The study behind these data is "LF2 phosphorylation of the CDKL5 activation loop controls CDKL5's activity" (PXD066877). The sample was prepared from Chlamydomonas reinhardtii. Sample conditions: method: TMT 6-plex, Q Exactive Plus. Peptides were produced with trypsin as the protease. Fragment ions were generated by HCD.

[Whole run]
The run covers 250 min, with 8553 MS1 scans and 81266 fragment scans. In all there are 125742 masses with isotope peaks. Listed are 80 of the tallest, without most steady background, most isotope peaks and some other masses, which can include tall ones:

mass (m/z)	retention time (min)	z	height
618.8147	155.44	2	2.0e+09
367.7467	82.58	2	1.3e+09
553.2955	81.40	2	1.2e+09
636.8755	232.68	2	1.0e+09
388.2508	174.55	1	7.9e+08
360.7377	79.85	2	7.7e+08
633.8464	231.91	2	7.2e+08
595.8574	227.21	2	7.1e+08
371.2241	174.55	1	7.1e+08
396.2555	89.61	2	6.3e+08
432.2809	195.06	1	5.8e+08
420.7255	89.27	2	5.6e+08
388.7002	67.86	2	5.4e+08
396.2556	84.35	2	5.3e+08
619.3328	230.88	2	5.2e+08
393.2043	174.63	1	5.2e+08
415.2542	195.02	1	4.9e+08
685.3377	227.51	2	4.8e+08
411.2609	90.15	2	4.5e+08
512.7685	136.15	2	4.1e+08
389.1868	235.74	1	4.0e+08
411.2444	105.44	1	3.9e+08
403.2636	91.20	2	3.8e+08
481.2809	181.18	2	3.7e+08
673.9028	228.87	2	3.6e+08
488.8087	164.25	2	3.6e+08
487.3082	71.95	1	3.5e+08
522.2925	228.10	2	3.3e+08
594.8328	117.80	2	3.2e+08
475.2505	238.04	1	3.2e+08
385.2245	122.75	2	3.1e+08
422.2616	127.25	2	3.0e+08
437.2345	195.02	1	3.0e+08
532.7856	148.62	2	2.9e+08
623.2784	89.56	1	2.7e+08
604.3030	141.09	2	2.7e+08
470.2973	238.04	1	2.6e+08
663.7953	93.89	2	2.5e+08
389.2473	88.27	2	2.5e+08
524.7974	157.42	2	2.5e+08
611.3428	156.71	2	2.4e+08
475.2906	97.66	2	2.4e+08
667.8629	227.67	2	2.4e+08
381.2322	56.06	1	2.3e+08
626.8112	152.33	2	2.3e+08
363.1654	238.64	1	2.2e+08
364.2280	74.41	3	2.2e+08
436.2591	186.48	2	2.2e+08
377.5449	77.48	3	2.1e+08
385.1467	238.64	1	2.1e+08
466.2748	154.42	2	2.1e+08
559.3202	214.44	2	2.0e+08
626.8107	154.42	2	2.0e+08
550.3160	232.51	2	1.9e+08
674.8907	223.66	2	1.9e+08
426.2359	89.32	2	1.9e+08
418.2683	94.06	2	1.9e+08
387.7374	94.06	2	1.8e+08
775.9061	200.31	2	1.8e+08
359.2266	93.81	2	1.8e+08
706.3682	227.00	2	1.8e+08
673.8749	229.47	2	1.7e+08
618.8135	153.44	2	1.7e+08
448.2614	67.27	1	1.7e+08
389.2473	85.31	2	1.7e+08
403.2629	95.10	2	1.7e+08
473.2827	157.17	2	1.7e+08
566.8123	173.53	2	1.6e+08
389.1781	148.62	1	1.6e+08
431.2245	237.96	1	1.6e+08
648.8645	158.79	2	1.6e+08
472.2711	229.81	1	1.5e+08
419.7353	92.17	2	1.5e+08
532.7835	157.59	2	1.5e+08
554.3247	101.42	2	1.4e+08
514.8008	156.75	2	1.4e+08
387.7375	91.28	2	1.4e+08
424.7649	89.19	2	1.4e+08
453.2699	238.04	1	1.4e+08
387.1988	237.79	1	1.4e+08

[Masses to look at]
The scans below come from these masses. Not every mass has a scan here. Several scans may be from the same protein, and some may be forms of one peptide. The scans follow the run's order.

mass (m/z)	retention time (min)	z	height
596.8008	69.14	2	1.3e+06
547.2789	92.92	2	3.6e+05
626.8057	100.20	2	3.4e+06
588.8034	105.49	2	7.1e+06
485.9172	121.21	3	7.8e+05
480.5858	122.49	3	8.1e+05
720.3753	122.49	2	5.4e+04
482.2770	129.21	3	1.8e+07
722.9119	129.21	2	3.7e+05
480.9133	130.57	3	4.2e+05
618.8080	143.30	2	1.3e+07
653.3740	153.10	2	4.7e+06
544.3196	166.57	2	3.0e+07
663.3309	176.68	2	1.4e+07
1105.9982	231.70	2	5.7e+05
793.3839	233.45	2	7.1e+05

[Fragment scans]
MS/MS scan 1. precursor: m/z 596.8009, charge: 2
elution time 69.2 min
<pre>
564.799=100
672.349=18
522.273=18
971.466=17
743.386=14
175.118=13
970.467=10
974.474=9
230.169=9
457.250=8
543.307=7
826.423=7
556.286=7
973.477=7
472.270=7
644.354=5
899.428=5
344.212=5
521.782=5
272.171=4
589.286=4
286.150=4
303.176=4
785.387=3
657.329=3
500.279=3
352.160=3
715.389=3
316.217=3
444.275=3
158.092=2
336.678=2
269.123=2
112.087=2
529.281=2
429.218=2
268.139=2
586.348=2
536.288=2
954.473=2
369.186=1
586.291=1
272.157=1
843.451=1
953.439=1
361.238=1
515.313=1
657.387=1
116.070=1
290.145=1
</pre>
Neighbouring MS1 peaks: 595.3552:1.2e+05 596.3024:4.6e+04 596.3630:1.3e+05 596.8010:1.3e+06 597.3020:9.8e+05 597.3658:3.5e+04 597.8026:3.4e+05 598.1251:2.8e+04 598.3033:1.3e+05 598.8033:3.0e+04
What each peak is: 112.087 imm R-NH3 | 158.092 y1-NH3 | 175.118 y1 | 230.169 intact tag | 286.150 y2-NH3 | 303.176 y2 | 316.217 a1 | 344.212 b1 | 352.160 y6-H2O^2 | 444.275 a2 | 457.250 y4-CH4SO | 472.270 b2 | 515.313 a3 | 543.307 b3 | 564.799 precursor-CH4SO^2 | 586.291 y5-CH4SO | 644.354 a4 | 657.329 y6-CH4SO | 672.349 b4 | 715.389 a5 | 743.386 b5 | 785.387 y7-CH4SO | 826.423 b6-CH4SO
Peptide: (+229.16)-NQAEAM(+15.99)QR
Posterior probability: 0.99
Other contenders: n/a
Source protein: MIR domain-containing protein (CHLRE_16g665450v5, A0A2K3CTW4)

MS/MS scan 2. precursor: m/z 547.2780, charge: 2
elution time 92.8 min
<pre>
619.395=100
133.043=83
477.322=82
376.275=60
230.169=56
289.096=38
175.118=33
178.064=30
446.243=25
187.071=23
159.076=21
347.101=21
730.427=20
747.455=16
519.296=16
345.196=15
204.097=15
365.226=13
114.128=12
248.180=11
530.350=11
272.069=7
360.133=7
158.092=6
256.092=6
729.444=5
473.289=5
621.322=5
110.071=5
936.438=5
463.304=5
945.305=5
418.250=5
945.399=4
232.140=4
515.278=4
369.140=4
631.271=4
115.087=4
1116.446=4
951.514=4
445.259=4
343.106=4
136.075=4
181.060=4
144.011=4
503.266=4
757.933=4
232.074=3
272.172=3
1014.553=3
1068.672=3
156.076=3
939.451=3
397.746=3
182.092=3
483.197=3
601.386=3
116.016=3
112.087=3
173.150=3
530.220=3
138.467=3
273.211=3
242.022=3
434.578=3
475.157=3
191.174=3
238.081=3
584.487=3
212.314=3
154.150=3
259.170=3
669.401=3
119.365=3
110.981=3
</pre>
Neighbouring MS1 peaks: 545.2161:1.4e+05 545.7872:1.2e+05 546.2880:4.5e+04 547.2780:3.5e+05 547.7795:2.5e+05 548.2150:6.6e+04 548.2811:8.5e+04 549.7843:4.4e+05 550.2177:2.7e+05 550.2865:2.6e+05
What each peak is: 133.043 imm C(cam) | 159.076 a2 | 187.071 b2 | 230.169 intact tag | 232.074 int. AC(+57.02) | 289.096 int. C(+57.02)Q | 347.101 b3 | 360.133 int. AC(+57.02)Q | 365.226 y5-H2O^2 | 376.275 y1 | 475.157 b4 | 477.322 y2 | 530.350 y3-H2O | 601.386 y4-H2O | 619.395 y4 | 729.444 y5-H2O | 730.427 y5-NH3 | 747.455 y5
Peptide: DAC(+57.02)QAATK(+229.16)
Posterior probability: 0.98
Other contenders: n/a
Source protein: MIR domain-containing protein (CHLRE_16g665450v5, A0A2K3CTW4)

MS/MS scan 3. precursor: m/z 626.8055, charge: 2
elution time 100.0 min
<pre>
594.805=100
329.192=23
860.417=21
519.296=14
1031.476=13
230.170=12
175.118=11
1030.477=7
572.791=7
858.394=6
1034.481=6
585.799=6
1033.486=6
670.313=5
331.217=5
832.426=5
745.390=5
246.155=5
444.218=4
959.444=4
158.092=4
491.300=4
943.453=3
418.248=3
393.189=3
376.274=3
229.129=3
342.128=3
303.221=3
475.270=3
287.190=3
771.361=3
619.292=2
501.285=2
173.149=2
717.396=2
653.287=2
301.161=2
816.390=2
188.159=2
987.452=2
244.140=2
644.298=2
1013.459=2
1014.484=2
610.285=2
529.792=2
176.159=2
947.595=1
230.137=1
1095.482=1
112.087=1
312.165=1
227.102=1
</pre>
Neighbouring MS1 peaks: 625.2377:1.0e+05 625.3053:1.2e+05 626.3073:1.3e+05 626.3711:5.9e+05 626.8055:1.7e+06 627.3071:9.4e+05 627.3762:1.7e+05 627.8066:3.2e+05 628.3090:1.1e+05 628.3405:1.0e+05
What each peak is: 112.087 imm R-NH3 | 158.092 y1-NH3 | 175.118 y1 | 229.129 y2-NH3 | 230.170 intact tag | 246.155 y2 | 303.221 a1 | 329.192 y3-CH4SO | 331.217 b1 | 342.128 int. PED | 393.189 y3 | 418.248 b2 | 444.218 y4-CH4SO | 491.300 a3 | 501.285 b3-H2O | 519.296 b3 | 594.805 precursor-CH4SO^2 | 670.313 y6-CH4SO | 717.396 a5 | 745.390 b5 | 771.361 y7-CH4SO | 832.426 a6 | 858.394 y8-CH4SO | 860.417 b6 | 943.453 b7-CH4SO | 1014.484 b8-CH4SO
Peptide: (+229.16)-TSTPEDM(+15.99)AR
Posterior probability: 0.99
Other contenders: n/a
Source protein: MIR domain-containing protein (CHLRE_16g665450v5, A0A2K3CTW4)

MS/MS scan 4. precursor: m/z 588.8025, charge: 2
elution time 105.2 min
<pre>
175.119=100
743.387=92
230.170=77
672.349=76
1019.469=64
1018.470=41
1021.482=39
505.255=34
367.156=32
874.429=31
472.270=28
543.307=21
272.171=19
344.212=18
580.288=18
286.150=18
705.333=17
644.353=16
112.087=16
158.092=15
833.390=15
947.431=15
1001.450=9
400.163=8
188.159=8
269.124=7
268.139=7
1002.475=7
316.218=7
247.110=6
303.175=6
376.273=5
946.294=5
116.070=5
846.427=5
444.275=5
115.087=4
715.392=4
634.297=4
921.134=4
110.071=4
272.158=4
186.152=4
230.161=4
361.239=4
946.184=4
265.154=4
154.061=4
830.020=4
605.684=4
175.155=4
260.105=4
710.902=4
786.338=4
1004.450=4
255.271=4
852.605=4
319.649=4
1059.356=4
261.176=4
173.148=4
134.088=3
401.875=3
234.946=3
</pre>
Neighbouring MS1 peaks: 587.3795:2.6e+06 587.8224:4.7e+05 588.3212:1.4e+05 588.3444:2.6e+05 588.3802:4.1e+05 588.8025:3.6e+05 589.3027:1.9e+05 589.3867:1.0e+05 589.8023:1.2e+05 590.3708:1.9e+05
Relative to scan 1, this peptide measures about 16.00 Da lighter. The peaks in common include scan 1's b1, b2, b3, b4, b5, y1 and y2.
What each peak is: 112.087 imm R-NH3 | 158.092 y1-NH3 | 175.119 y1 | 230.170 intact tag | 260.105 int. MQ | 286.150 y2-NH3 | 303.175 y2 | 316.218 a1 | 344.212 b1 | 444.275 a2 | 472.270 b2 | 505.255 y4 | 543.307 b3 | 580.288 precursor-NH3^2 | 634.297 y5 | 644.353 a4 | 672.349 b4 | 705.333 y6 | 715.392 a5 | 743.387 b5 | 833.390 y7 | 846.427 a6 | 874.429 b6
Peptide: (+229.16)-NQAEAMQR
Posterior probability: 0.99
Other contenders: n/a
Source protein: MIR domain-containing protein (CHLRE_16g665450v5, A0A2K3CTW4)

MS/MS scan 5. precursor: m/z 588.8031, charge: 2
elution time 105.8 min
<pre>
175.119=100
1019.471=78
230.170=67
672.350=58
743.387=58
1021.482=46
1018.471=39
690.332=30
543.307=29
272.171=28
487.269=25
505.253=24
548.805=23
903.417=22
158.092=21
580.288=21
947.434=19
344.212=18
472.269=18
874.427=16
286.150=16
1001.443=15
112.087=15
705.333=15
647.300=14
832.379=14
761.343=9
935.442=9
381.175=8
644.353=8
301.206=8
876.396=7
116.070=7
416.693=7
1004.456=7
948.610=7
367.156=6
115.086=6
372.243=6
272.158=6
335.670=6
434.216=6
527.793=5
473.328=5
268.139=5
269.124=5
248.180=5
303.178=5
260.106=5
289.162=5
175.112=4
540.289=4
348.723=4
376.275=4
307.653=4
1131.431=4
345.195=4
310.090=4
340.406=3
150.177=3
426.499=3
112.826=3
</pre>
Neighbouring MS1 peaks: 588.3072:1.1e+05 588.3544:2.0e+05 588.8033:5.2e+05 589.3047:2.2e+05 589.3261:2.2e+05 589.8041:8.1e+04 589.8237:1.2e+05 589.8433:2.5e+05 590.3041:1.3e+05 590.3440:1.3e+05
Same precursor as scan 4. The peaks in common include that scan's b3, b4, b5, b6, y1, y2, y4 and y6.
What each peak is: 112.087 imm R-NH3 | 158.092 y1-NH3 | 175.119 y1 | 230.170 intact tag | 286.150 y2-NH3 | 303.178 y2 | 344.212 b1 | 434.216 y3 | 472.269 b2 | 505.253 y4 | 543.307 b3 | 580.288 precursor-NH3^2 | 644.353 a4 | 672.350 b4 | 705.333 y6 | 743.387 b5 | 874.427 b6
Peptide: (+229.16)-NQAEAMQR
Posterior probability: 0.99
Other contenders: n/a
Source protein: MIR domain-containing protein (CHLRE_16g665450v5, A0A2K3CTW4)

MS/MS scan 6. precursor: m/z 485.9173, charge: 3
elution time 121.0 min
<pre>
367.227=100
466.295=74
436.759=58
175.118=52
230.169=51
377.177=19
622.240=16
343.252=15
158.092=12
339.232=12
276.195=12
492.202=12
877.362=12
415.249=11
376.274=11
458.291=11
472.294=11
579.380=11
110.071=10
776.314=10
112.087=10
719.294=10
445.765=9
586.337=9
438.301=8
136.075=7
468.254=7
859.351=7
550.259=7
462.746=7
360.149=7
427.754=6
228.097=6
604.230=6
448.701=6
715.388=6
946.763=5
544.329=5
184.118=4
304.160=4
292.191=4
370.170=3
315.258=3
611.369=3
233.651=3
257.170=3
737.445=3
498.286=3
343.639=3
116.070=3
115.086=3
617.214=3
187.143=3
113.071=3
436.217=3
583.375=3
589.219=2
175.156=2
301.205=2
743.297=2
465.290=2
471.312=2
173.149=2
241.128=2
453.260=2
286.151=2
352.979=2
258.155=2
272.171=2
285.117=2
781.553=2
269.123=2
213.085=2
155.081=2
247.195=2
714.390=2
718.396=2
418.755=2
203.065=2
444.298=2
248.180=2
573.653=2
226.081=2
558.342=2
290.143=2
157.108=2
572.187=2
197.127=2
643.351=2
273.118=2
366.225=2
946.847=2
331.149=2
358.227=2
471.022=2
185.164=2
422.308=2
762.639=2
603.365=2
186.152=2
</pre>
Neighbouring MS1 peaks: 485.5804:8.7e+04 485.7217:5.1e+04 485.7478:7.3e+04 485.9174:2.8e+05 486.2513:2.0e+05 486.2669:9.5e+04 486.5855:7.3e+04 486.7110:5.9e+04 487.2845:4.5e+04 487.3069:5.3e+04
What each peak is: 110.071 imm H | 112.087 imm R-NH3 | 157.108 y1-H2O | 158.092 y1-NH3 | 175.118 y1 | 184.118 b1^2 | 203.065 int. DS | 228.097 int. P(+15.99)N | 230.169 intact tag | 233.651 b2^2 | 273.118 y2-NH3 | 285.117 int. GP(+15.99)N | 290.143 y2 | 339.232 a1 | 360.149 y6^2 | 367.227 b1 | 377.177 y3 | 438.301 a2 | 466.295 b2 | 492.202 y4 | 579.380 b3 | 589.219 y5-NH3 | 719.294 y6 | 737.445 b5 | 776.314 y7 | 859.351 y8-H2O | 877.362 y8
Peptide: (+229.16)-HVITGP(+15.99)NDSDR
Posterior probability: 0.70
Other contenders: n/a
Source protein: MIR domain-containing protein (CHLRE_16g665450v5, A0A2K3CTW4), if the peptide is right

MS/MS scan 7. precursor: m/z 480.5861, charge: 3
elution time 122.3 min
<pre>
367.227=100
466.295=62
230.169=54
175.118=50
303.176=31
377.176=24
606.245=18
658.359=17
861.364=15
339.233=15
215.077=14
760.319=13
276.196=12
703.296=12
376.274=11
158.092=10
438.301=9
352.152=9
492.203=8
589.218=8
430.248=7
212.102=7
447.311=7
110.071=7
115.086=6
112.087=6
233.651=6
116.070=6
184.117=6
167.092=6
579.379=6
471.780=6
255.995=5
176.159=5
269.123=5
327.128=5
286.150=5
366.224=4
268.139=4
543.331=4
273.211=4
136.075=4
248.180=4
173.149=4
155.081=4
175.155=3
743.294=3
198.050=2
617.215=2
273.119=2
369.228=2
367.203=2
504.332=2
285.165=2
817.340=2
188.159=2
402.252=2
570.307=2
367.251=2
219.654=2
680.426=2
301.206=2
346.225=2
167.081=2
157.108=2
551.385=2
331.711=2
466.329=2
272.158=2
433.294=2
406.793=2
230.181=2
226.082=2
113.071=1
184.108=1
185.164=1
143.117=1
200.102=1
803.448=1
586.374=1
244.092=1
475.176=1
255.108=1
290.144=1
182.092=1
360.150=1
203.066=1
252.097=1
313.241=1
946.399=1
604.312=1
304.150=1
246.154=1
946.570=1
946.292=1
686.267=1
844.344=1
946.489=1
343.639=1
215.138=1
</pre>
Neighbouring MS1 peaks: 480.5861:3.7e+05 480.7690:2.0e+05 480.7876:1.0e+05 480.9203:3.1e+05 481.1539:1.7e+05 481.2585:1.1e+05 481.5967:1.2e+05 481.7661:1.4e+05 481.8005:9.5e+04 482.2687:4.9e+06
What each peak is: 110.071 imm H | 112.087 imm R-NH3 | 155.081 int. GP | 157.108 y1-H2O | 158.092 y1-NH3 | 175.118 y1 | 184.108 int. PN-CO | 184.117 b1^2 | 203.066 int. DS | 212.102 int. PN | 215.138 int. IT | 230.169 intact tag | 233.651 b2^2 | 269.123 int. GPN | 272.158 int. ITG | 273.119 y2-NH3 | 290.144 y2 | 327.128 int. PND | 331.711 b4-H2O^2 | 339.233 a1 | 343.639 y6-NH3^2 | 352.152 y6^2 | 360.150 y3-NH3 | 367.227 b1 | 369.228 b5^2 | 377.176 y3 | 438.301 a2 | 466.295 b2 | 475.176 y4-NH3 | 492.203 y4 | 551.385 a3 | 579.379 b3 | 589.218 y5-NH3 | 606.245 y5 | 680.426 b4 | 686.267 y6-NH3 | 703.296 y6 | 743.294 y7-NH3 | 760.319 y7 | 844.344 y8-NH3 | 861.364 y8
Peptide: (+229.16)-HVITGPNDSDR
Posterior probability: 0.99
Other contenders: n/a
Source protein: MIR domain-containing protein (CHLRE_16g665450v5, A0A2K3CTW4)

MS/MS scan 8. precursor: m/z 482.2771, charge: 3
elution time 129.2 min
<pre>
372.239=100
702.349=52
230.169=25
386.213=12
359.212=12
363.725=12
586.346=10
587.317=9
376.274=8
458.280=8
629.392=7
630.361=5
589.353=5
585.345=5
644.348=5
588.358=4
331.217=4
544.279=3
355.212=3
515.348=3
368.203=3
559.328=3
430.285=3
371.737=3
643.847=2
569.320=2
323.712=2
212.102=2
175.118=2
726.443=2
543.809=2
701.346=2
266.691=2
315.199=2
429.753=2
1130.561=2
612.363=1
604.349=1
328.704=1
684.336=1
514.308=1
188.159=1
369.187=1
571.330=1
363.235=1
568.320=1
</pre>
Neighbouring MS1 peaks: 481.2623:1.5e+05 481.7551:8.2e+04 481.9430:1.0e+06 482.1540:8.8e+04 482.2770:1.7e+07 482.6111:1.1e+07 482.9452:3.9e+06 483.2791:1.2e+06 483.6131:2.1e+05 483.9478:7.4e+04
What each peak is: 212.102 int. PN | 230.169 intact tag | 266.691 y2^2 | 315.199 y3-NH3^2 | 323.712 y3^2 | 331.217 a1 | 359.212 b1 | 363.725 y4-NH3^2 | 368.203 int. PNR | 372.239 y4^2 | 376.274 y1 | 429.753 y5^2 | 430.285 a2 | 458.280 b2 | 515.348 y2-NH3 | 543.809 y7^2 | 559.328 a3 | 587.317 b3 | 629.392 y3-NH3 | 684.336 b4-H2O | 702.349 b4 | 726.443 y4-NH3
Peptide: (+229.16)-EVEDPNRK(+229.16)
Posterior probability: 0.99
Other contenders: n/a
Source protein: MIR domain-containing protein (CHLRE_16g665450v5, A0A2K3CTW4)

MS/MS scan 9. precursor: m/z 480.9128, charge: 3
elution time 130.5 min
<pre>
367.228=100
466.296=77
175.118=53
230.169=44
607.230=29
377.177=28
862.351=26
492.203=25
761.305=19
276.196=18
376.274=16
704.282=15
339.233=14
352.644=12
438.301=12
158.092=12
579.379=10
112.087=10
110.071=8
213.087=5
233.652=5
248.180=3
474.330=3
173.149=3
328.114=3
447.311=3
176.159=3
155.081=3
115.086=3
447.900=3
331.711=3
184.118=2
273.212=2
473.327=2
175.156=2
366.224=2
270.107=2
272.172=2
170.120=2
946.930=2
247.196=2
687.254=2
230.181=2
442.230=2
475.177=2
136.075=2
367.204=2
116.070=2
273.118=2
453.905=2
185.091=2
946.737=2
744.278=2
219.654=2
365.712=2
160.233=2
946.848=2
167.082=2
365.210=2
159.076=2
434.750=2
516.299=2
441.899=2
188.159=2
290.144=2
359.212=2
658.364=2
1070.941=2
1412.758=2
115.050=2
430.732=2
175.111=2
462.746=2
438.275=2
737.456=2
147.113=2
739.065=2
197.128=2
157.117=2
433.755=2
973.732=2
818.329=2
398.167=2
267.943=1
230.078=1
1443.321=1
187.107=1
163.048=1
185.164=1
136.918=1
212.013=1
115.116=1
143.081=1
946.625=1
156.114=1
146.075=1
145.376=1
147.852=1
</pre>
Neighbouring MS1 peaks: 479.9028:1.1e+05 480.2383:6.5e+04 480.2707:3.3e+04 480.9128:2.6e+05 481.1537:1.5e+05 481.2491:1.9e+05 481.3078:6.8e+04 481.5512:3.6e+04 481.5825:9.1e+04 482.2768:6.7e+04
Against scan 7, the neutral mass is about 0.98 Da heavier. The peaks in common include that scan's b1^2, b2, b2^2, b3, y1, y2, y3 and y4. Moved by the same mass, divided by the ion's charge: that scan's y5 to 607.230, y6 to 704.282, y6^2 to 352.644, y7 to 761.305, y8 to 862.351.
What each peak is: 110.071 imm H | 112.087 imm R-NH3 | 155.081 int. GP | 158.092 y1-NH3 | 159.076 int. TG | 175.118 y1 | 184.118 b1^2 | 185.091 int. PN(+0.98)-CO | 213.087 int. PN(+0.98) | 230.169 intact tag | 233.652 b2^2 | 270.107 int. GPN(+0.98) | 273.118 y2-NH3 | 290.144 y2 | 328.114 int. PN(+0.98)D | 331.711 b4-H2O^2 | 339.233 a1 | 352.644 y6^2 | 367.228 b1 | 377.177 y3 | 438.301 a2 | 466.296 b2 | 475.177 y4-NH3 | 492.203 y4 | 579.379 b3 | 607.230 y5 | 687.254 y6-NH3 | 704.282 y6 | 744.278 y7-NH3 | 761.305 y7 | 862.351 y8
Peptide: (+229.16)-HVITGPN(+0.98)DSDR
Posterior probability: 0.99
Other contenders: n/a
Source protein: MIR domain-containing protein (CHLRE_16g665450v5, A0A2K3CTW4)

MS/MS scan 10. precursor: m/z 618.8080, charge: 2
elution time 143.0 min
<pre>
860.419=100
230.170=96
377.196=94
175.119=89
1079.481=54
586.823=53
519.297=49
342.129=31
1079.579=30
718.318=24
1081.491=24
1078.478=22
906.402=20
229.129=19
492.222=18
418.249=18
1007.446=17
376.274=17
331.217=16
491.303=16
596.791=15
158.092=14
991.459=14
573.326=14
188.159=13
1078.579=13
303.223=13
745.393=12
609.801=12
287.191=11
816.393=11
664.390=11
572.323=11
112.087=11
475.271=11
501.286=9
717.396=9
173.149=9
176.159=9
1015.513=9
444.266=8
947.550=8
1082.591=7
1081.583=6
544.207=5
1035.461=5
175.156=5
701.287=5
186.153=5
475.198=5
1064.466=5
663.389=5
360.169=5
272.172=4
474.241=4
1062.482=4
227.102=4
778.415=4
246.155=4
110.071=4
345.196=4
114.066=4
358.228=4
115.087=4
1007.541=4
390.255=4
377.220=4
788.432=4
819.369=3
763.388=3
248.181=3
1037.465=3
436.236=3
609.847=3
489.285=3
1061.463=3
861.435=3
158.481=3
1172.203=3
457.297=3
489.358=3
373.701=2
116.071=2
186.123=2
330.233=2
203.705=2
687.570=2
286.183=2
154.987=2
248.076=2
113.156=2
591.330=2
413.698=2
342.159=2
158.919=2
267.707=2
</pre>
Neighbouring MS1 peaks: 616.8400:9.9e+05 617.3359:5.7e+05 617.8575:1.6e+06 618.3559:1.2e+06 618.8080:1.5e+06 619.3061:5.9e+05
Relative to scan 3, this peptide measures about 16.00 Da lighter. Recurring here: scan 3's b1, b2, b3, b5, b6, y1 and y2. Moved by the same mass: that scan's y3 to 377.196.
What each peak is: 112.087 imm R-NH3 | 158.092 y1-NH3 | 175.119 y1 | 227.102 int. PE | 229.129 y2-NH3 | 230.170 intact tag | 246.155 y2 | 303.223 a1 | 331.217 b1 | 342.129 int. PED | 360.169 y3-NH3 | 377.196 y3 | 390.255 a2 | 418.249 b2 | 475.198 y4-NH3 | 491.303 a3 | 492.222 y4 | 501.286 b3-H2O | 519.297 b3 | 544.207 int. PEDMA | 609.801 precursor-H2O^2 | 701.287 y6-NH3 | 717.396 a5 | 718.318 y6 | 745.393 b5 | 819.369 y7 | 860.419 b6 | 906.402 y8 | 991.459 b7
Peptide: (+229.16)-TSTPEDMAR
Posterior probability: 0.99
Other contenders: n/a
Source protein: MIR domain-containing protein (CHLRE_16g665450v5, A0A2K3CTW4)
Further peaks fit a co-eluting peptide: (+229.16)-GAVDTGEK(+229.16)/2 at m/z 617.86, with 358.228 b2 | 376.274 y1 | 457.297 b3 | 572.323 b4 | 663.389 y4 | 778.415 y5

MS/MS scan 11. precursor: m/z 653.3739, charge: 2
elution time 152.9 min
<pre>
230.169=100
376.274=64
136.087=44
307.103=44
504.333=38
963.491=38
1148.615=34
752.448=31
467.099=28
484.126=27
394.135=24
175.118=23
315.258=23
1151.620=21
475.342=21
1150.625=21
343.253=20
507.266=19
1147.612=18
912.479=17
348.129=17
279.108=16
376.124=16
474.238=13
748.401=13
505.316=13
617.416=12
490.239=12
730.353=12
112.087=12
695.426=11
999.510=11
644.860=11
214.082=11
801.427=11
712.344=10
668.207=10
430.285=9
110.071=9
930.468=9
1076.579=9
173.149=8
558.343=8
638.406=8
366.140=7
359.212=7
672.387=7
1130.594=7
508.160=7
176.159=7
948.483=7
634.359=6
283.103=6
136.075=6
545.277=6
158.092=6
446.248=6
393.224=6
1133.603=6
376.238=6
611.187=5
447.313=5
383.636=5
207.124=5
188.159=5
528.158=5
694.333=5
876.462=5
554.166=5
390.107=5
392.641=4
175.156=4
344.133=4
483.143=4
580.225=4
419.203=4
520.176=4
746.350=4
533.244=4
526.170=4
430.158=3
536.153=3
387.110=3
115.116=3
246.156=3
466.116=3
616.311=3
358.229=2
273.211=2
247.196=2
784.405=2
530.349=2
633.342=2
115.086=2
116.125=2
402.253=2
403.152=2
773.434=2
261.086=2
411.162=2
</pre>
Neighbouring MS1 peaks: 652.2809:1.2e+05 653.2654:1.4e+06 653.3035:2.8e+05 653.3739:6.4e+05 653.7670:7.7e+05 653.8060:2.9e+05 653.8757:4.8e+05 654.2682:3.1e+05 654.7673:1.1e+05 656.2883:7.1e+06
What each peak is: 230.169 intact tag | 315.258 a1 | 343.253 b1 | 376.274 y1 | 430.285 b2 | 505.316 y2 | 530.349 a3 | 558.343 b3 | 634.359 y3 | 644.860 precursor-NH3^2 | 672.387 b4 | 748.401 y4 | 773.434 a5 | 784.405 b5-NH3 | 801.427 b5 | 876.462 y5 | 930.468 b6 | 963.491 y6
Peptide: (+229.16)-ISQNEEK(+229.16)
Posterior probability: 0.99
Other contenders: n/a
Source protein: MIR domain-containing protein (CHLRE_16g665450v5, A0A2K3CTW4)

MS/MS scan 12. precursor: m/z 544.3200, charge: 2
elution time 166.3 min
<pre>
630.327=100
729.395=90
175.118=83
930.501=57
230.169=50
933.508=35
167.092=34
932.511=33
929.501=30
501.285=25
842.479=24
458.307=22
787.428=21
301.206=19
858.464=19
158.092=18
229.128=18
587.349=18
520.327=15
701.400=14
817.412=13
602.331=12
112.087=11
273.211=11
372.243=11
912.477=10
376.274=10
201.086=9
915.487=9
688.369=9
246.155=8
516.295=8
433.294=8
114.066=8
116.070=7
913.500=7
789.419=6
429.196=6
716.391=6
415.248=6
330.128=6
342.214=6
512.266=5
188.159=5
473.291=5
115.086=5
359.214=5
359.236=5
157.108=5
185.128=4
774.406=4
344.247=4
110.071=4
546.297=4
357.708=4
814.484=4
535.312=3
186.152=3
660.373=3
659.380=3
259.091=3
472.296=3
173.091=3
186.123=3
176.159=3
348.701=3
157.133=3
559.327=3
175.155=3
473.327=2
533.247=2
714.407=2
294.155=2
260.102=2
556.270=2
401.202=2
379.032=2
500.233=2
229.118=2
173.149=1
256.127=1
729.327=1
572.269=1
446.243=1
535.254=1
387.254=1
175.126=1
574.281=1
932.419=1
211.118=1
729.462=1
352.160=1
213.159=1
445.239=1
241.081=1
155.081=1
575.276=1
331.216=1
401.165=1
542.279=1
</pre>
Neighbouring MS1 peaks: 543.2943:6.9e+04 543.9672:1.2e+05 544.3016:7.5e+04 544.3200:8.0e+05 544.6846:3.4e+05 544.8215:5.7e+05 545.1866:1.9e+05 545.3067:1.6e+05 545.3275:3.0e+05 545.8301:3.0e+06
What each peak is: 112.087 imm R-NH3 | 157.108 y1-H2O | 157.133 int. IA-CO | 158.092 y1-NH3 | 173.091 int. AE-CO | 175.118 y1 | 185.128 int. IA | 201.086 int. AE | 213.159 int. VI | 229.118 int. EV | 229.128 y2-NH3 | 230.169 intact tag | 241.081 int. EE-H2O | 246.155 y2 | 259.091 int. EE | 273.211 a1 | 301.206 b1 | 330.128 int. AEE | 342.214 y3-NH3 | 344.247 a2 | 359.236 y3 | 372.243 b2 | 429.196 int. AEEV | 458.307 y4 | 473.291 a3 | 501.285 b3 | 535.312 precursor-H2O^2 | 587.349 y5 | 602.331 a4 | 630.327 b4 | 701.400 a5 | 716.391 y6 | 729.395 b5 | 787.428 y7 | 814.484 a6 | 842.479 b6
Peptide: (+229.16)-AAEEVIAR
Posterior probability: 0.99
Other contenders: n/a
Source protein: MIR domain-containing protein (CHLRE_16g665450v5, A0A2K3CTW4)

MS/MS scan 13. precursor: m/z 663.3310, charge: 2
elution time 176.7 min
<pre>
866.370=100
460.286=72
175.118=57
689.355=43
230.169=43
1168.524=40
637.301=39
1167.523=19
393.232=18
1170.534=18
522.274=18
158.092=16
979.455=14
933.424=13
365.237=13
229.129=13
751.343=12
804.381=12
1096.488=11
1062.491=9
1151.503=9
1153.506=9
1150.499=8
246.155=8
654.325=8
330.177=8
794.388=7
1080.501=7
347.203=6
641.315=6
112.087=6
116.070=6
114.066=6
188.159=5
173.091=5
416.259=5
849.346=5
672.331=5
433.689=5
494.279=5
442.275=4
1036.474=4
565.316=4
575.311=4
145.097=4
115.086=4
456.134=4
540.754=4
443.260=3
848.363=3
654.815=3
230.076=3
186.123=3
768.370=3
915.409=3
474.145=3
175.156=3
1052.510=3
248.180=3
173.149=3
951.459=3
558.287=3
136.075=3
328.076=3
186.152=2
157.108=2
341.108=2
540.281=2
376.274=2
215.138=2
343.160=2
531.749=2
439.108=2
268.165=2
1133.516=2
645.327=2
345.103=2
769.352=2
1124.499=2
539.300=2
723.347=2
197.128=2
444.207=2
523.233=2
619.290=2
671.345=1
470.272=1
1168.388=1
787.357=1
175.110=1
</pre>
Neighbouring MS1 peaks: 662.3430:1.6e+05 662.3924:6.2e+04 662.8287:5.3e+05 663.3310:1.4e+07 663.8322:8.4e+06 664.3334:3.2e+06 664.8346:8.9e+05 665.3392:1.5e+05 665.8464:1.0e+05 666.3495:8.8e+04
What each peak is: 112.087 imm R-NH3 | 136.075 imm Y | 145.097 int. TA-CO | 157.108 y1-H2O | 158.092 y1-NH3 | 173.091 int. TA | 175.118 y1 | 197.128 int. LT-H2O | 215.138 int. LT | 229.129 y2-NH3 | 230.076 int. DN | 230.169 intact tag | 246.155 y2 | 330.177 y3-NH3 | 343.160 int. NDL | 345.103 int. DND | 347.203 y3 | 365.237 a1 | 393.232 b1 | 442.275 y4-H2O | 443.260 y4-NH3 | 444.207 int. NDLT | 460.286 y4 | 474.145 int. EDND | 494.279 a2 | 522.274 b2 | 558.287 y5-NH3 | 575.311 y5 | 619.290 b3-H2O | 637.301 b3 | 654.325 precursor-H2O^2 | 654.815 precursor-NH3^2 | 671.345 y6-H2O | 672.331 y6-NH3 | 689.355 y6 | 723.347 a4 | 751.343 b4 | 787.357 y7-NH3 | 804.381 y7 | 848.363 b5-H2O | 849.346 b5-NH3 | 866.370 b5 | 915.409 y8-H2O | 933.424 y8 | 951.459 a6 | 979.455 b6 | 1052.510 a7 | 1062.491 b7-H2O | 1080.501 b7
Peptide: (+229.16)-YEDNDLTAR
Posterior probability: 0.99
Other contenders: n/a
Source protein: MIR domain-containing protein (CHLRE_16g665450v5, A0A2K3CTW4)

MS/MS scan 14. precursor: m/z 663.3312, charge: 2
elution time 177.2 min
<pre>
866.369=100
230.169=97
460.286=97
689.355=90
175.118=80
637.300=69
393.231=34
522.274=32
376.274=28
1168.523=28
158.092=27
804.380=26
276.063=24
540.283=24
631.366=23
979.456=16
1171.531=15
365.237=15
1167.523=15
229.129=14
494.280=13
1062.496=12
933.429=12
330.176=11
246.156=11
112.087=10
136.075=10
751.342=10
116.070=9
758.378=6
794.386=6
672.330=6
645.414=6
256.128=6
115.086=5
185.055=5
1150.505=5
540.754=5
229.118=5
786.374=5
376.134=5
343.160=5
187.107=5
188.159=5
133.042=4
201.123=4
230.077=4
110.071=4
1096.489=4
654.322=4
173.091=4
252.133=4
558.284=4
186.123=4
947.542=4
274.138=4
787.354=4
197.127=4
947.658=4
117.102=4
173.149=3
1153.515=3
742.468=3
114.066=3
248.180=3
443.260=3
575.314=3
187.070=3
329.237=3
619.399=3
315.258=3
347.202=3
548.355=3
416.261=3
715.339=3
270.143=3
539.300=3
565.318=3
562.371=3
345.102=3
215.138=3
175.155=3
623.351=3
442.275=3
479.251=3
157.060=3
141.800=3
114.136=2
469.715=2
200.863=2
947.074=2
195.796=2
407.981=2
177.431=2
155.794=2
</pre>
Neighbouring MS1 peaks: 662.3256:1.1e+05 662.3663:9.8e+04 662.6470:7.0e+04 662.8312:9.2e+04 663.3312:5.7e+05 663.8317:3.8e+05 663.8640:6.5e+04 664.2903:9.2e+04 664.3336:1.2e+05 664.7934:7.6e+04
The same precursor as scan 13. The peaks in common include scan 13's y1, y2, y3, y4, y5, y6, y7 and y8.
What each peak is: 112.087 imm R-NH3 | 136.075 imm Y | 158.092 y1-NH3 | 173.091 int. TA | 175.118 y1 | 197.127 int. LT-H2O | 201.123 int. DL-CO | 215.138 int. LT | 229.118 int. DL | 229.129 y2-NH3 | 230.077 int. DN | 230.169 intact tag | 246.156 y2 | 330.176 y3-NH3 | 343.160 int. NDL | 345.102 int. DND | 347.202 y3 | 365.237 a1 | 393.231 b1 | 442.275 y4-H2O | 443.260 y4-NH3 | 460.286 y4 | 494.280 a2 | 522.274 b2 | 558.284 y5-NH3 | 575.314 y5 | 637.300 b3 | 654.322 precursor-H2O^2 | 672.330 y6-NH3 | 689.355 y6 | 751.342 b4 | 786.374 y7-H2O | 787.354 y7-NH3 | 804.380 y7 | 866.369 b5 | 933.429 y8 | 979.456 b6 | 1062.496 b7-H2O
Peptide: (+229.16)-YEDNDLTAR
Posterior probability: 0.99
Other contenders: n/a
Source protein: MIR domain-containing protein (CHLRE_16g665450v5, A0A2K3CTW4)

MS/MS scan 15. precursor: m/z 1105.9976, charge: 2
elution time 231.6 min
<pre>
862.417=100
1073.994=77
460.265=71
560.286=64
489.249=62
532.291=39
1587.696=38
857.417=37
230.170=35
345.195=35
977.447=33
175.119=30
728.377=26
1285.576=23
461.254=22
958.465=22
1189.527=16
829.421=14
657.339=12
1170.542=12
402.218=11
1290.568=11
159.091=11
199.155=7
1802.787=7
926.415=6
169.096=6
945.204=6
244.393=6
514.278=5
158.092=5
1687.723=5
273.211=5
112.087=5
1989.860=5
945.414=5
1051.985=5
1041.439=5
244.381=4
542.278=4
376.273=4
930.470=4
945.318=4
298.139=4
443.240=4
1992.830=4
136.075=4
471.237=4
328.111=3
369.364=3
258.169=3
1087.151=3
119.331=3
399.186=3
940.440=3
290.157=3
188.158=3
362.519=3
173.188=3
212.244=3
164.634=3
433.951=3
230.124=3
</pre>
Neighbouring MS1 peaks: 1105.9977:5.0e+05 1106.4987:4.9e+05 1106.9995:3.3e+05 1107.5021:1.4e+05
What each peak is: 112.087 imm R-NH3 | 158.092 y1-NH3 | 159.091 imm W | 169.096 int. AP | 175.119 y1 | 230.170 intact tag | 298.139 int. PAE | 328.111 int. PDD | 345.195 b1 | 399.186 int. PAET | 402.218 b2 | 443.240 y3-NH3 | 460.265 y3 | 461.254 a3 | 471.237 b3-H2O | 489.249 b3 | 532.291 a4 | 542.278 b4-H2O | 560.286 b4 | 657.339 b5 | 728.377 b6 | 829.421 a7 | 857.417 b7 | 862.417 y7-CH4SO | 926.415 y7 | 930.470 a8 | 958.465 b8 | 977.447 y8-CH4SO | 1041.439 y8 | 1073.994 precursor-CH4SO^2 | 1170.542 b10 | 1189.527 y10-CH4SO | 1285.576 b11 | 1290.568 y11-CH4SO | 1587.696 y14-CH4SO | 1687.723 b15-CH4SO | 1802.787 y17-CH4SO
Peptide: (+229.16)-DGSAPAETPDDGM(+15.99)FDWVR
Posterior probability: 0.99
Other contenders: n/a
Source protein: MIR domain-containing protein (CHLRE_16g665450v5, A0A2K3CTW4)

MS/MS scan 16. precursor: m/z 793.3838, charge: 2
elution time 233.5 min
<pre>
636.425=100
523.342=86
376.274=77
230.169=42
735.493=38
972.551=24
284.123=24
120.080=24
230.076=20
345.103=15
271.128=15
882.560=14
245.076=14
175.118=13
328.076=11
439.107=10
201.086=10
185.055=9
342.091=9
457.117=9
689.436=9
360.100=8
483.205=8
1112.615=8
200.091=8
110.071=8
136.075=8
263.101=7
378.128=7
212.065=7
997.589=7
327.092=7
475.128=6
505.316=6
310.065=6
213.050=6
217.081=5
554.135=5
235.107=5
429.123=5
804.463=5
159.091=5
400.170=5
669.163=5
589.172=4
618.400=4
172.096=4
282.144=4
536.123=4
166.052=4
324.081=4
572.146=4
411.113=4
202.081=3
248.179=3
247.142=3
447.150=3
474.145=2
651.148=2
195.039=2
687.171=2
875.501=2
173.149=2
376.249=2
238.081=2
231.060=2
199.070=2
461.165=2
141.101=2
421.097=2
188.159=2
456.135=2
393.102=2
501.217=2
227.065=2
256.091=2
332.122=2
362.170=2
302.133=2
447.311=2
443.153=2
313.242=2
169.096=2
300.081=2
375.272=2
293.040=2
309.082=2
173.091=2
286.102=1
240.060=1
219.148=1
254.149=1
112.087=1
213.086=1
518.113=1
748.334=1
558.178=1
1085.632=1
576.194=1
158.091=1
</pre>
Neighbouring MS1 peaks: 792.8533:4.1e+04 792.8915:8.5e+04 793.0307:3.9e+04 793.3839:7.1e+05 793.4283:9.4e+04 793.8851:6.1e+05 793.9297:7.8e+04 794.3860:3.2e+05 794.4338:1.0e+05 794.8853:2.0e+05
What each peak is: 120.080 imm F | 202.081 a2 | 212.065 b2-H2O | 213.050 b2-NH3 | 217.081 int. DE-CO | 219.148 int. FV-CO | 227.065 int. DE-H2O | 230.076 b2 | 230.169 intact tag | 231.060 int. DD | 235.107 int. DF-CO | 245.076 int. DE | 247.142 int. FV | 263.101 int. DF | 327.092 b3-H2O | 328.076 b3-NH3 | 342.091 int. DED-H2O | 345.103 b3 | 360.100 int. DED | 362.170 int. DFV | 376.274 y1 | 378.128 int. DDF | 456.135 b4-H2O | 457.117 b4-NH3 | 474.145 b4 | 475.128 int. DEDD | 523.342 y2 | 572.146 b5-NH3 | 589.172 b5 | 636.425 y3 | 687.171 b6-NH3 | 735.493 y4 | 882.560 y5 | 997.589 y6 | 1112.615 y7
Peptide: DNDEDDFVLFK(+229.16)
Posterior probability: 0.99
Other contenders: n/a
Source protein: MIR domain-containing protein (CHLRE_16g665450v5, A0A2K3CTW4)

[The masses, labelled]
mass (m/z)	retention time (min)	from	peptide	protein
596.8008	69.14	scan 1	(+229.16)-NQAEAM(+15.99)QR	MIR domain-containing protein (A0A2K3CTW4)
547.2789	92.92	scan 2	DAC(+57.02)QAATK(+229.16)	MIR domain-containing protein (A0A2K3CTW4)
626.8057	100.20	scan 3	(+229.16)-TSTPEDM(+15.99)AR	MIR domain-containing protein (A0A2K3CTW4)
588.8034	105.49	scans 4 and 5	(+229.16)-NQAEAMQR	MIR domain-containing protein (A0A2K3CTW4)
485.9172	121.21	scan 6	(+229.16)-HVITGP(+15.99)NDSDR (uncertain)	MIR domain-containing protein (A0A2K3CTW4), if the peptide is right
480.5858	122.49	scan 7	(+229.16)-HVITGPNDSDR	MIR domain-containing protein (A0A2K3CTW4)
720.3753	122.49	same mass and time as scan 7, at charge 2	(+229.16)-HVITGPNDSDR	MIR domain-containing protein (A0A2K3CTW4)
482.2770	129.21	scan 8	(+229.16)-EVEDPNRK(+229.16)	MIR domain-containing protein (A0A2K3CTW4)
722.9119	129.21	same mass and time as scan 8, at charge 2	(+229.16)-EVEDPNRK(+229.16)	MIR domain-containing protein (A0A2K3CTW4)
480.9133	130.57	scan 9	(+229.16)-HVITGPN(+0.98)DSDR	MIR domain-containing protein (A0A2K3CTW4)
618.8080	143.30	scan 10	(+229.16)-TSTPEDMAR	MIR domain-containing protein (A0A2K3CTW4)
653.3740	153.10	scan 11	(+229.16)-ISQNEEK(+229.16)	MIR domain-containing protein (A0A2K3CTW4)
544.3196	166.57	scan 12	(+229.16)-AAEEVIAR	MIR domain-containing protein (A0A2K3CTW4)
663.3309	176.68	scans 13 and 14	(+229.16)-YEDNDLTAR	MIR domain-containing protein (A0A2K3CTW4)
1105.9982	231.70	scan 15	(+229.16)-DGSAPAETPDDGM(+15.99)FDWVR	MIR domain-containing protein (A0A2K3CTW4)
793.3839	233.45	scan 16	DNDEDDFVLFK(+229.16)	MIR domain-containing protein (A0A2K3CTW4)

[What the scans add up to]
- Scans 1, 2, 3, 4, 5, 7, 8, 9, 10, 11, 12, 13, 14, 15 and 16: 10 peptides of MIR domain-containing protein (CHLRE_16g665450v5, A0A2K3CTW4). These scans cover residues 989-997, 1242-1278, 1305-1313, 1374-1381, 1395-1405, 1450-1457 and 1570-1584 of its 3210 residues. Scan 6 may belong here too.